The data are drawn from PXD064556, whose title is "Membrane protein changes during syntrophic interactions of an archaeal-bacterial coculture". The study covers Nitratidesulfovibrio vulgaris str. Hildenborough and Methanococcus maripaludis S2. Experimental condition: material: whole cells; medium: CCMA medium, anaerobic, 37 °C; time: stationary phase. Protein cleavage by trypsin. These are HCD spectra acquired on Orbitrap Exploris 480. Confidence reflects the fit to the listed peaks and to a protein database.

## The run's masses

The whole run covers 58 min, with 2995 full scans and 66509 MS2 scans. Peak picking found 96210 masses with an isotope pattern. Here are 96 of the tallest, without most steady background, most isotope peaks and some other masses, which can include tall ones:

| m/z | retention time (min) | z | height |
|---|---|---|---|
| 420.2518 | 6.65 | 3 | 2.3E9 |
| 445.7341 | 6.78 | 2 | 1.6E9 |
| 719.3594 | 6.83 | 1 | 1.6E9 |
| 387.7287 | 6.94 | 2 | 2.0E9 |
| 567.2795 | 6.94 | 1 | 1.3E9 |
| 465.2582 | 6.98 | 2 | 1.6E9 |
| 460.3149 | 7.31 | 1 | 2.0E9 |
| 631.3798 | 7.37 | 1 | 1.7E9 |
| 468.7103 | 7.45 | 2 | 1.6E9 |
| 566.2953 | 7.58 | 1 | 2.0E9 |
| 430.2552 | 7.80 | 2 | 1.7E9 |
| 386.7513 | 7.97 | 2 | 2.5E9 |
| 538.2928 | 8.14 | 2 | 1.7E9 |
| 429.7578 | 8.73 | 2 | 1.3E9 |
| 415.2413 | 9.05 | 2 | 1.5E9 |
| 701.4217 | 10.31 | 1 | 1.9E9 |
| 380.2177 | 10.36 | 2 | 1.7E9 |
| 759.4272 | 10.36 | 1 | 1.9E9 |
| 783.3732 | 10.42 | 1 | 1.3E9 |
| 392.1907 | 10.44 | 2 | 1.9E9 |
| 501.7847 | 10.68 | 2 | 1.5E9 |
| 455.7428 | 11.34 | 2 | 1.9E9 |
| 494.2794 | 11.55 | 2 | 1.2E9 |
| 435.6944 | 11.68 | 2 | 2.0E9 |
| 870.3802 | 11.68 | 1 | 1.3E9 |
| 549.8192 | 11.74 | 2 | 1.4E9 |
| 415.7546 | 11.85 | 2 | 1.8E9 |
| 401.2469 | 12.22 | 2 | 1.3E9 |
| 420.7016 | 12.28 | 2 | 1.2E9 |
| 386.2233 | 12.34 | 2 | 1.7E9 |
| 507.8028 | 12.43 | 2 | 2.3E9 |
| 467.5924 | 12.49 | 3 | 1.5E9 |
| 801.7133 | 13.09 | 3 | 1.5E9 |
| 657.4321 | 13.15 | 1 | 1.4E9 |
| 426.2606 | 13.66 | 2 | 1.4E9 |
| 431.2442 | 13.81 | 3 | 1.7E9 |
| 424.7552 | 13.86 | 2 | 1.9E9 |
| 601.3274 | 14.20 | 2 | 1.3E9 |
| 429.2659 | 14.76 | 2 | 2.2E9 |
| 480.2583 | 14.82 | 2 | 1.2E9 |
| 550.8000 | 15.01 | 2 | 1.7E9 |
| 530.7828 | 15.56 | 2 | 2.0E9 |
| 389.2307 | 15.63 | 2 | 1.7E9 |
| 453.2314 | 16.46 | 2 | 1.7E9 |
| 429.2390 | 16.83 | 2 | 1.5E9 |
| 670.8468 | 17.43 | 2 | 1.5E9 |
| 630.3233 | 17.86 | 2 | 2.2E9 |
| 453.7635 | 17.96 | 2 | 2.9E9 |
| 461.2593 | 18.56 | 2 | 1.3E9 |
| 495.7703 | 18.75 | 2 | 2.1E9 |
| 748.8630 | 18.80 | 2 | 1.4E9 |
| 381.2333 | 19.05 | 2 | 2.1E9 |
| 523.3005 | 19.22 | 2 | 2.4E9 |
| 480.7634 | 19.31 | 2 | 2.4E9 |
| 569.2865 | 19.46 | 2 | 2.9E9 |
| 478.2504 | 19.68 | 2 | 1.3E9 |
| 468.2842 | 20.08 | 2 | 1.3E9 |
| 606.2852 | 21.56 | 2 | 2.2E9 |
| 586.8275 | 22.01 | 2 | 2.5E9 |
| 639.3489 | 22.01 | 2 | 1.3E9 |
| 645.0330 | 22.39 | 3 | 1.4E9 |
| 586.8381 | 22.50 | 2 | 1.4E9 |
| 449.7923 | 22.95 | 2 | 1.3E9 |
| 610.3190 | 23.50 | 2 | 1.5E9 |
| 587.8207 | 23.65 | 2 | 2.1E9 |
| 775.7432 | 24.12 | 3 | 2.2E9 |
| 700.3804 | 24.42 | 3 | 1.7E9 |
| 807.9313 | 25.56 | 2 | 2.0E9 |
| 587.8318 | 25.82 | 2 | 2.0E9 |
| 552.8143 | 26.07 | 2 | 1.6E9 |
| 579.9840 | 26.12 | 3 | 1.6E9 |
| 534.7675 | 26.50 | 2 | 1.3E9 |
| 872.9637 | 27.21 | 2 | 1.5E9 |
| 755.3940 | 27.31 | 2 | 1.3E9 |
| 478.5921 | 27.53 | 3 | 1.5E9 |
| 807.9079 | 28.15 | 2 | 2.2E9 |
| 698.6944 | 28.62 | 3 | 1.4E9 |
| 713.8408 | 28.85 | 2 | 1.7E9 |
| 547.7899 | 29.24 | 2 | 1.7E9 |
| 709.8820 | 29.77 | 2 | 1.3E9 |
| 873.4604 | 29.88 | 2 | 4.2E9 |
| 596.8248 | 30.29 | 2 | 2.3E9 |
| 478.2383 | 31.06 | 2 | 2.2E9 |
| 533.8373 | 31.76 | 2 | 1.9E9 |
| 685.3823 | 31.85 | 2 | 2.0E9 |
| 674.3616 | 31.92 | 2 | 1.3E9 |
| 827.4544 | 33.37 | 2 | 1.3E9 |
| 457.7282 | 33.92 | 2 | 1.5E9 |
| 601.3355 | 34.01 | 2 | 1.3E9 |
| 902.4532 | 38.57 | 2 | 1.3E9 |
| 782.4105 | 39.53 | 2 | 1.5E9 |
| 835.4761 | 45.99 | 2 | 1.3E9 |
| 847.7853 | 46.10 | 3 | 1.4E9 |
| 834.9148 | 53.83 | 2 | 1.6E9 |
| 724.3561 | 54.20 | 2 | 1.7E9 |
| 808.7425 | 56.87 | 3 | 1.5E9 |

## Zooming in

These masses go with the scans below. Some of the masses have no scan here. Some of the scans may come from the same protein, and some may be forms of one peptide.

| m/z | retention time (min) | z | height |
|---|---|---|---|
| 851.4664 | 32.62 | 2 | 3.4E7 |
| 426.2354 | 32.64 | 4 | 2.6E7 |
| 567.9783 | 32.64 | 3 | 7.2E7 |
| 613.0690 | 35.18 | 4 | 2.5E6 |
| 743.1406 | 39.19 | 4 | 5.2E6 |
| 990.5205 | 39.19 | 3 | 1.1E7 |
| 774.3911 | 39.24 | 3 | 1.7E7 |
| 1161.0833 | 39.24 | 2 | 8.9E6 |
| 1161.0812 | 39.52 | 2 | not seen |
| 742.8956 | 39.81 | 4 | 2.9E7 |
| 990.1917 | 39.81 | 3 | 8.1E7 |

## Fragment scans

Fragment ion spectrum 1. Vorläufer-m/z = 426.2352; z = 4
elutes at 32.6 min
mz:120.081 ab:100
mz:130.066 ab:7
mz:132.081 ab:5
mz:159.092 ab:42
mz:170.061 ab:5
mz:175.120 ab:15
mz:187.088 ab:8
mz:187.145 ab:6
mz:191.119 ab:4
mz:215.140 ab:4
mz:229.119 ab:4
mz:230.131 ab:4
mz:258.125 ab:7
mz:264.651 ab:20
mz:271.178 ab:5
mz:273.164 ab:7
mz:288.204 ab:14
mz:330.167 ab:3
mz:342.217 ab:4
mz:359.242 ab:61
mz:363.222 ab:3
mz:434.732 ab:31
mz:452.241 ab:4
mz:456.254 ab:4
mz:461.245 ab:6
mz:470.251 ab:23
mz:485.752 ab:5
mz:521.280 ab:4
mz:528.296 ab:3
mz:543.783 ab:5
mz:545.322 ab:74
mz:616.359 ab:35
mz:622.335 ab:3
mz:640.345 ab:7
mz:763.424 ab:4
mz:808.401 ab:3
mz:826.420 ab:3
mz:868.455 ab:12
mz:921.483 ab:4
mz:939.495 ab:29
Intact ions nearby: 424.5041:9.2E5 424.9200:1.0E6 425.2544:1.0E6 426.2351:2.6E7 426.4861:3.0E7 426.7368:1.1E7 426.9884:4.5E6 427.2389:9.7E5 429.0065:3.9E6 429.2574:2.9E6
Shortlist:
1. KHTATTLDAFAWALR [firm, 99%]
Protein: Glutamine--fructose-6-phosphate aminotransferase [isomerizing] (glmS, Q726F2, Nitratidesulfovibrio vulgaris)
Peak identities: 175.120 = y1; 288.204 = y2; 359.242 = y3; 545.322 = y4; 273.164 = y4++; 616.359 = y5; 763.424 = y6; 640.345 = b6; 868.455 = b8; 434.732 = b8++; 939.495 = b9; 470.251 = b9++; 543.783 = b10++; 271.178 = y2-NH3; 342.217 = y3-NH3; 528.296 = y4-NH3; 264.651 = y4-NH3++; 521.280 = b5-H2O; 622.335 = b6-H2O; 921.483 = b9-H2O; 461.245 = b9-H2O++; 187.145 = int. TL-CO; 215.140 = int. TL; 229.119 = int. LD; 230.131 = int. AW-CO; 258.125 = int. AW; 330.167 = int. TLD; 120.081 = imm. F; 159.092 = imm. W

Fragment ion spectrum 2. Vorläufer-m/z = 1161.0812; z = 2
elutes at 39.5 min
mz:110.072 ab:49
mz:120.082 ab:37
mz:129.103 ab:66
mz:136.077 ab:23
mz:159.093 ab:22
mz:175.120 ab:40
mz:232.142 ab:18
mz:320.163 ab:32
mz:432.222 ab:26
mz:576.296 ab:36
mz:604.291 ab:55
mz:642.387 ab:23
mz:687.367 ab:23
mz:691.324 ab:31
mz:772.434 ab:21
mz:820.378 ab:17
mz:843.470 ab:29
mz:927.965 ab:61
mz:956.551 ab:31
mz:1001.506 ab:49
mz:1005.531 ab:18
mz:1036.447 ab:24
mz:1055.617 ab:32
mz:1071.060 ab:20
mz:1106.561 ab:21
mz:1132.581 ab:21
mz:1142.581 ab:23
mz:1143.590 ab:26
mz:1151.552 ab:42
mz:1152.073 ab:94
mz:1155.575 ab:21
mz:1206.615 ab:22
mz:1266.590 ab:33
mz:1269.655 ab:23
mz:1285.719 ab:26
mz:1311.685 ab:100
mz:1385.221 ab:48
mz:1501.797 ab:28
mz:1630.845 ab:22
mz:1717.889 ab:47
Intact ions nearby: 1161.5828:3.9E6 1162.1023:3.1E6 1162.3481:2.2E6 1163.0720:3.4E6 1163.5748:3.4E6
Shortlist:
1. GYVFHSETDTEVLANLIAEGR [firm, 99%]
Protein: Glutamine--fructose-6-phosphate aminotransferase [isomerizing] (glmS, Q726F2, Nitratidesulfovibrio vulgaris)
Peak identities: 175.120 = y1; 232.142 = y2; 432.222 = y4; 772.434 = y7; 843.470 = y8; 956.551 = y9; 1055.617 = y10; 1285.719 = y12; 1501.797 = y14; 1630.845 = y15; 1717.889 = y16; 927.965 = y17++; 1001.506 = y18++; 1132.581 = y20++; 320.163 = b3; 604.291 = b5; 691.324 = b6; 820.378 = b7; 1036.447 = b9; 576.296 = a5; 1152.073 = parent-H2O++; 110.072 = imm. H; 120.082 = imm. F; 136.077 = imm. Y

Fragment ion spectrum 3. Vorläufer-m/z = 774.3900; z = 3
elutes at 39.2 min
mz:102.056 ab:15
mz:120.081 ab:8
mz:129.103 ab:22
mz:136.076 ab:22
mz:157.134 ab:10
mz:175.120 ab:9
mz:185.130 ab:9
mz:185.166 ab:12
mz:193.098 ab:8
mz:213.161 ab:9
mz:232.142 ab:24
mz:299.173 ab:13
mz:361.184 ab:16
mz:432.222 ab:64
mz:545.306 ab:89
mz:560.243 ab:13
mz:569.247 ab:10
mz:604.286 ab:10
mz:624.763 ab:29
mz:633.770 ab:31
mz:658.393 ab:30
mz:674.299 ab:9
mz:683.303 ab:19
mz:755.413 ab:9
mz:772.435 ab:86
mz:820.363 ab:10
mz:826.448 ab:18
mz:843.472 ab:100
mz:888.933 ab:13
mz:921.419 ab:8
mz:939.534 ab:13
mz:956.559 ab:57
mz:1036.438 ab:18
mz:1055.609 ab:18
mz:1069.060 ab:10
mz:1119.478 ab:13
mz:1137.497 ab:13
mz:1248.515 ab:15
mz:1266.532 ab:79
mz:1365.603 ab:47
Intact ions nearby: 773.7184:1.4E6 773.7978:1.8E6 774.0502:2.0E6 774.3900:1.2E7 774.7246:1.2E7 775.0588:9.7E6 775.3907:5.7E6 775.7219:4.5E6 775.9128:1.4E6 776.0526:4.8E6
The same neutral mass as scan 2, at another charge and at about the same time. The peaks in common include that scan's b9, y1, y2, y4, y7, y8, y9 and y10.
Shortlist:
1. GYVFHSETDTEVLANLIAEGR [firm, 99%]
Protein: Glutamine--fructose-6-phosphate aminotransferase [isomerizing] (glmS, Q726F2, Nitratidesulfovibrio vulgaris)
Peak identities: 175.120 = y1; 232.142 = y2; 361.184 = y3; 432.222 = y4; 545.306 = y5; 658.393 = y6; 772.435 = y7; 843.472 = y8; 956.559 = y9; 1055.609 = y10; 604.286 = b5; 820.363 = b7; 921.419 = b8; 1036.438 = b9; 1137.497 = b10; 569.247 = b10++; 1266.532 = b11; 633.770 = b11++; 1365.603 = b12; 683.303 = b12++; 888.933 = b16++; 755.413 = y7-NH3; 826.448 = y8-NH3; 939.534 = y9-NH3; 1119.478 = b10-H2O; 560.243 = b10-H2O++; 1248.515 = b11-H2O; 624.763 = b11-H2O++; 674.299 = b12-H2O++; 193.098 = a2; 157.134 = int. LA-CO; 185.130 = int. LA; 185.166 = int. VL-CO; 213.161 = int. VL; 299.173 = int. LAN; 102.056 = imm. E; 120.081 = imm. F; 136.076 = imm. Y

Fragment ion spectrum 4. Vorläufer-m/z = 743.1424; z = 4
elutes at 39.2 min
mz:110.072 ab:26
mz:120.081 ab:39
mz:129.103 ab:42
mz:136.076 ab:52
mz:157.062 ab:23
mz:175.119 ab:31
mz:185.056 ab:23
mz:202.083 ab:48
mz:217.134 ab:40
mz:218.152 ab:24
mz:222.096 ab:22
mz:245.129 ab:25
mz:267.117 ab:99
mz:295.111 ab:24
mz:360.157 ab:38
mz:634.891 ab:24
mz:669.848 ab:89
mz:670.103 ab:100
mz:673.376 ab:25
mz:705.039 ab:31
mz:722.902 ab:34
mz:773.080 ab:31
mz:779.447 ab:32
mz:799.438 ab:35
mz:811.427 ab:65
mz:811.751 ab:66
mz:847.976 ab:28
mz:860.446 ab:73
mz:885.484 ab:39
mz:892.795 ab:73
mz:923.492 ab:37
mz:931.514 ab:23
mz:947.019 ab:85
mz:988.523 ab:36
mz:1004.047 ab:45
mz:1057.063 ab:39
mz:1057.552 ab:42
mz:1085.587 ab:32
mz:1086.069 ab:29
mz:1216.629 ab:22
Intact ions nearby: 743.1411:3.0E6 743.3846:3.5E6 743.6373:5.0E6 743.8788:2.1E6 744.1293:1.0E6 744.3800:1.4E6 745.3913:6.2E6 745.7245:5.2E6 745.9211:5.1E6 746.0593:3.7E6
Shortlist:
1. SNDGSLAIVHN[+0.9840]GIIENYQELKNDLLAK [speculative, 25%]
2. SNDGSLAIVHNGIIENYQELKN[+0.9840]DLLAK [speculative, 10%]
3. SNDGSLAIVHNGIIEN[+0.9840]YQELKNDLLAK [speculative, 10%]
4. SNDGSLAIVHNGIIENYQ[+0.9840]ELKNDLLAK [speculative, 5%]
Protein: Glutamine--fructose-6-phosphate aminotransferase [isomerizing] (glmS, Q726F2, Nitratidesulfovibrio vulgaris), if the peptide is right
Peak identities under the best match: 218.152 = y2; 988.523 = y17++; 1057.063 = y18++; 705.039 = y18+++; 799.438 = y21+++; 923.492 = y25+++; 202.083 = b2; 129.103 = y1-H2O; 185.056 = b2-NH3; 110.072 = imm. H; 136.076 = imm. Y

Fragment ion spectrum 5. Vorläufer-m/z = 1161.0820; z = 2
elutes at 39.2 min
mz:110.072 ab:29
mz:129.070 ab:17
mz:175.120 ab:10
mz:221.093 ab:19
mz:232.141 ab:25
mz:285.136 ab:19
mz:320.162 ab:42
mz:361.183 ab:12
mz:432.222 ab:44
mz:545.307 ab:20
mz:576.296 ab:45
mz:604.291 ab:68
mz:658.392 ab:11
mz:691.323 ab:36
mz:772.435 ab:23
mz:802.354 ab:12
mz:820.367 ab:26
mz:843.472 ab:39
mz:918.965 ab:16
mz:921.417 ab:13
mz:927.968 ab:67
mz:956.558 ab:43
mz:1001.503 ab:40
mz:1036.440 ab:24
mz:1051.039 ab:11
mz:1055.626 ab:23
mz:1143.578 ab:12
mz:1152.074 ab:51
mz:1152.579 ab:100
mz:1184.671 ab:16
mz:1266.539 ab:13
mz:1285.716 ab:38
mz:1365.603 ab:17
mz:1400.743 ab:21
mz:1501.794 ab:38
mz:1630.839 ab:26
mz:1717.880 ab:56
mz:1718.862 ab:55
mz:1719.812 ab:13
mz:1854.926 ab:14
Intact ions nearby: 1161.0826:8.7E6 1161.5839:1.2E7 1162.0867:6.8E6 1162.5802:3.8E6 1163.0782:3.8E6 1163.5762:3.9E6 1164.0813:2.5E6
Same neutral mass as scan 3, in a different charge state and at about the same time. The peaks in common include that scan's y3, y4, y5, y6, y7, y8, y9 and y10.
Shortlist:
1. GYVFHSETDTEVLANLIAEGR [firm, 99%]
Protein: Glutamine--fructose-6-phosphate aminotransferase [isomerizing] (glmS, Q726F2, Nitratidesulfovibrio vulgaris)
Peak identities: 175.120 = y1; 232.141 = y2; 361.183 = y3; 432.222 = y4; 545.307 = y5; 658.392 = y6; 772.435 = y7; 843.472 = y8; 956.558 = y9; 1055.626 = y10; 1184.671 = y11; 1285.716 = y12; 1400.743 = y13; 1501.794 = y14; 1630.839 = y15; 1717.880 = y16; 1854.926 = y17; 927.968 = y17++; 1001.503 = y18++; 1051.039 = y19++; 221.093 = b2; 320.162 = b3; 604.291 = b5; 691.323 = b6; 820.367 = b7; 921.417 = b8; 1036.440 = b9; 1266.539 = b11; 1365.603 = b12; 918.965 = y17-H2O++; 802.354 = b7-H2O; 576.296 = a5; 1152.074 = parent-H2O++; 285.136 = int. FH; 110.072 = imm. H; 1152.579 = parent-H2O++ isotope

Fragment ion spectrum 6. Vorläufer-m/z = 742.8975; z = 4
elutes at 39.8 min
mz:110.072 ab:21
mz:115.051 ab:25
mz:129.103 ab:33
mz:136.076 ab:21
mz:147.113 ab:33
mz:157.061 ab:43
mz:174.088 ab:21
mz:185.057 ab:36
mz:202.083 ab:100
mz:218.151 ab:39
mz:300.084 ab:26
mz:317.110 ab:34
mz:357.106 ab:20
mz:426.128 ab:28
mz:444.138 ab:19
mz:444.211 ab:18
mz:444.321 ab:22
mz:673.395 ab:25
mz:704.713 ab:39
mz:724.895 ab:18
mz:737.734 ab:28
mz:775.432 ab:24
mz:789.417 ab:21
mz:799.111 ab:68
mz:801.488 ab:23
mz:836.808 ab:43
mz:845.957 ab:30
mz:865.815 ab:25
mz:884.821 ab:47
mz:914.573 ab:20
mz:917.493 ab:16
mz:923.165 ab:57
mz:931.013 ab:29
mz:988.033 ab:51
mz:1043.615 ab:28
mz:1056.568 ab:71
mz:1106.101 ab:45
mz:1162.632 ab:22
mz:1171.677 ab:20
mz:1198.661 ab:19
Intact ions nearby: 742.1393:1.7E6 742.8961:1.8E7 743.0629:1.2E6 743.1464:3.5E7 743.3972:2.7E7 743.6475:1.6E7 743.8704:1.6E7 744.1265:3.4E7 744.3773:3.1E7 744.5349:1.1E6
Shortlist:
1. SNDGSLAIVHNGIIENYQELKNDLLAK [firm, 99%]
Protein: Glutamine--fructose-6-phosphate aminotransferase [isomerizing] (glmS, Q726F2, Nitratidesulfovibrio vulgaris)
Peak identities: 147.113 = y1; 218.151 = y2; 444.321 = y4; 673.395 = y6; 801.488 = y7; 914.573 = y8; 1043.615 = y9; 1171.677 = y10; 724.895 = y12++; 789.417 = y13++; 845.957 = y14++; 931.013 = y16++; 988.033 = y17++; 1056.568 = y18++; 704.713 = y18+++; 1106.101 = y19++; 737.734 = y19+++; 1162.632 = y20++; 775.432 = y20+++; 799.111 = y21+++; 836.808 = y22+++; 865.815 = y23+++; 884.821 = y24+++; 923.165 = y25+++; 202.083 = b2; 317.110 = b3; 129.103 = y1-H2O; 185.057 = b2-NH3; 300.084 = b3-NH3; 357.106 = b4-NH3; 444.138 = b5-NH3; 174.088 = a2; 110.072 = imm. H; 136.076 = imm. Y

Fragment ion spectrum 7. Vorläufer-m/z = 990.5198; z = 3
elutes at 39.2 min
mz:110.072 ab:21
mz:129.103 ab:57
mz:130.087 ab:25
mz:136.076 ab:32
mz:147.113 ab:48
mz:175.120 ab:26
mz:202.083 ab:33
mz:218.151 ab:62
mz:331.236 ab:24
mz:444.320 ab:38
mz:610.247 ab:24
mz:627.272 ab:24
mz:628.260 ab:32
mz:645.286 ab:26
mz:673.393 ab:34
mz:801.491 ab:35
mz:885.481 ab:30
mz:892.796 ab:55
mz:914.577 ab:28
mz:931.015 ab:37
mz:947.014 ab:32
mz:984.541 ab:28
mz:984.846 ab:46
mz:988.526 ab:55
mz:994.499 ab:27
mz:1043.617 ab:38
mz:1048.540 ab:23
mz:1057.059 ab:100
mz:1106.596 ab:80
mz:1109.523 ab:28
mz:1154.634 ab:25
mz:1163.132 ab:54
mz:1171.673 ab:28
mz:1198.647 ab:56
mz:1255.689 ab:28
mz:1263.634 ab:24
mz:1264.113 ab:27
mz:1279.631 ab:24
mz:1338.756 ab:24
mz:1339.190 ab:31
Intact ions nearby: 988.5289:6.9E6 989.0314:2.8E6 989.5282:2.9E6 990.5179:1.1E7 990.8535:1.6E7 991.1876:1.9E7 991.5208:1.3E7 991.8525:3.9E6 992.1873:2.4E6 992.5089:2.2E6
Relative to scan 6, the neutral mass is about 0.98 Da heavier. Recurring here: that scan's y2, y4, y6, y7, y8, y9, y10 and y16++. Shifted by that mass, divided by the ion's charge: that scan's y17++ to 988.526, y18++ to 1057.059, y19++ to 1106.596, y20++ to 1163.132.
Shortlist:
1. SNDGSLAIVHN[+0.9840]GIIENYQELKNDLLAK [firm, 99%]
Protein: Glutamine--fructose-6-phosphate aminotransferase [isomerizing] (glmS, Q726F2, Nitratidesulfovibrio vulgaris)
Peak identities: 147.113 = y1; 218.151 = y2; 331.236 = y3; 444.320 = y4; 673.393 = y6; 801.491 = y7; 914.577 = y8; 1043.617 = y9; 1171.673 = y10; 931.015 = y16++; 988.526 = y17++; 1057.059 = y18++; 1106.596 = y19++; 1163.132 = y20++; 1198.647 = y21++; 202.083 = b2; 645.286 = b7; 994.499 = b10; 1109.523 = b11; 1279.631 = b13; 1263.634 = b23++; 129.103 = y1-H2O; 130.087 = y1-NH3; 1154.634 = y10-NH3; 1048.540 = y18-NH3++; 627.272 = b7-H2O; 628.260 = b7-NH3; 984.846 = parent-NH3+++; 110.072 = imm. H; 136.076 = imm. Y

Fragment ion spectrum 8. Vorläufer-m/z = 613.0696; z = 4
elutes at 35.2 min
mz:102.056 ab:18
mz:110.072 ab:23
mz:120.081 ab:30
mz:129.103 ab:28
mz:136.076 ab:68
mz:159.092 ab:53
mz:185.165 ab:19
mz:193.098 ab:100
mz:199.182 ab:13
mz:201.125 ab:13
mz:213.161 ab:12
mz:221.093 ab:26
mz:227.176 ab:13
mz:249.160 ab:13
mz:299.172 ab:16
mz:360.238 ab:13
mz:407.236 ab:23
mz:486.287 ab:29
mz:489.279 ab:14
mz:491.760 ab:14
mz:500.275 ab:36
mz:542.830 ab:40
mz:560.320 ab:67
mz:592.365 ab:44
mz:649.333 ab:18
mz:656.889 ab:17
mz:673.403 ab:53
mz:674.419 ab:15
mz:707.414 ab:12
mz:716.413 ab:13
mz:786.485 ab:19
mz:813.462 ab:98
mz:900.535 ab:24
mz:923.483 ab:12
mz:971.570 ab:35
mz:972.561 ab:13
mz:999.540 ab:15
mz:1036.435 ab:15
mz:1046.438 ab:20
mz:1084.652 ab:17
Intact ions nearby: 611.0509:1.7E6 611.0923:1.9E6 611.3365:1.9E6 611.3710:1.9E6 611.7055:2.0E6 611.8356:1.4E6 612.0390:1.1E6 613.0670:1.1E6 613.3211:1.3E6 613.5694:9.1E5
Against scan 5, this peptide measures about 128.10 Da heavier. Shared peaks include that scan's b2 and b9. Shifted by that mass: that scan's y2 to 360.238 (y3 here), y3 to 489.279 (y4 here), y4 to 560.320 (y5 here), y5 to 673.403 (y6 here), y6 to 786.485 (y7 here).
Shortlist:
1. GYVFHSETDTEVLANLIAEGRK [firm, 99%]
Protein: Glutamine--fructose-6-phosphate aminotransferase [isomerizing] (glmS, Q726F2, Nitratidesulfovibrio vulgaris)
Peak identities: 360.238 = y3; 489.279 = y4; 560.320 = y5; 673.403 = y6; 786.485 = y7; 900.535 = y8; 971.570 = y9; 486.287 = y9++; 1084.652 = y10; 542.830 = y10++; 592.365 = y11++; 656.889 = y12++; 707.414 = y13++; 923.483 = y17++; 221.093 = b2; 1036.435 = b9; 129.103 = y1-H2O; 193.098 = a2; 185.165 = int. VL-CO; 199.182 = int. LI-CO; 213.161 = int. VL; 227.176 = int. LI; 299.172 = int. LAN; 102.056 = imm. E; 110.072 = imm. H; 120.081 = imm. F; 136.076 = imm. Y

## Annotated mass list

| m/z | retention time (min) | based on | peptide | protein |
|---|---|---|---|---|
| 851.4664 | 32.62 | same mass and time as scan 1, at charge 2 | KHTATTLDAFAWALR | glmS |
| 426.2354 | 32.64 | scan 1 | KHTATTLDAFAWALR | glmS |
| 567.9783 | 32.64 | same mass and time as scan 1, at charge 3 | KHTATTLDAFAWALR | glmS |
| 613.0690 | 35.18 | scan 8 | GYVFHSETDTEVLANLIAEGRK | glmS |
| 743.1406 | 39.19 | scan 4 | SNDGSLAIVHN[+0.9840]GIIENYQELKNDLLAK (only a guess) | glmS, if the peptide is right |
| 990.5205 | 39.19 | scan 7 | SNDGSLAIVHN[+0.9840]GIIENYQELKNDLLAK | glmS |
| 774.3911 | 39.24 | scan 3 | GYVFHSETDTEVLANLIAEGR | glmS |
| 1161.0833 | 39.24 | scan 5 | GYVFHSETDTEVLANLIAEGR | glmS |
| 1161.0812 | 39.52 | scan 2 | GYVFHSETDTEVLANLIAEGR | glmS |
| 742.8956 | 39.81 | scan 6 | SNDGSLAIVHNGIIENYQELKNDLLAK | glmS |
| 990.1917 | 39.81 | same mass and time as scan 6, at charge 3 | SNDGSLAIVHNGIIENYQELKNDLLAK | glmS |

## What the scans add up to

- Scans 1, 2, 3, 5, 6, 7 and 8: 4 peptides of Glutamine--fructose-6-phosphate aminotransferase [isomerizing] (glmS, Q726F2, Nitratidesulfovibrio vulgaris). These scans cover residues 91-153 of its 607 residues. Scan 4 may belong here too.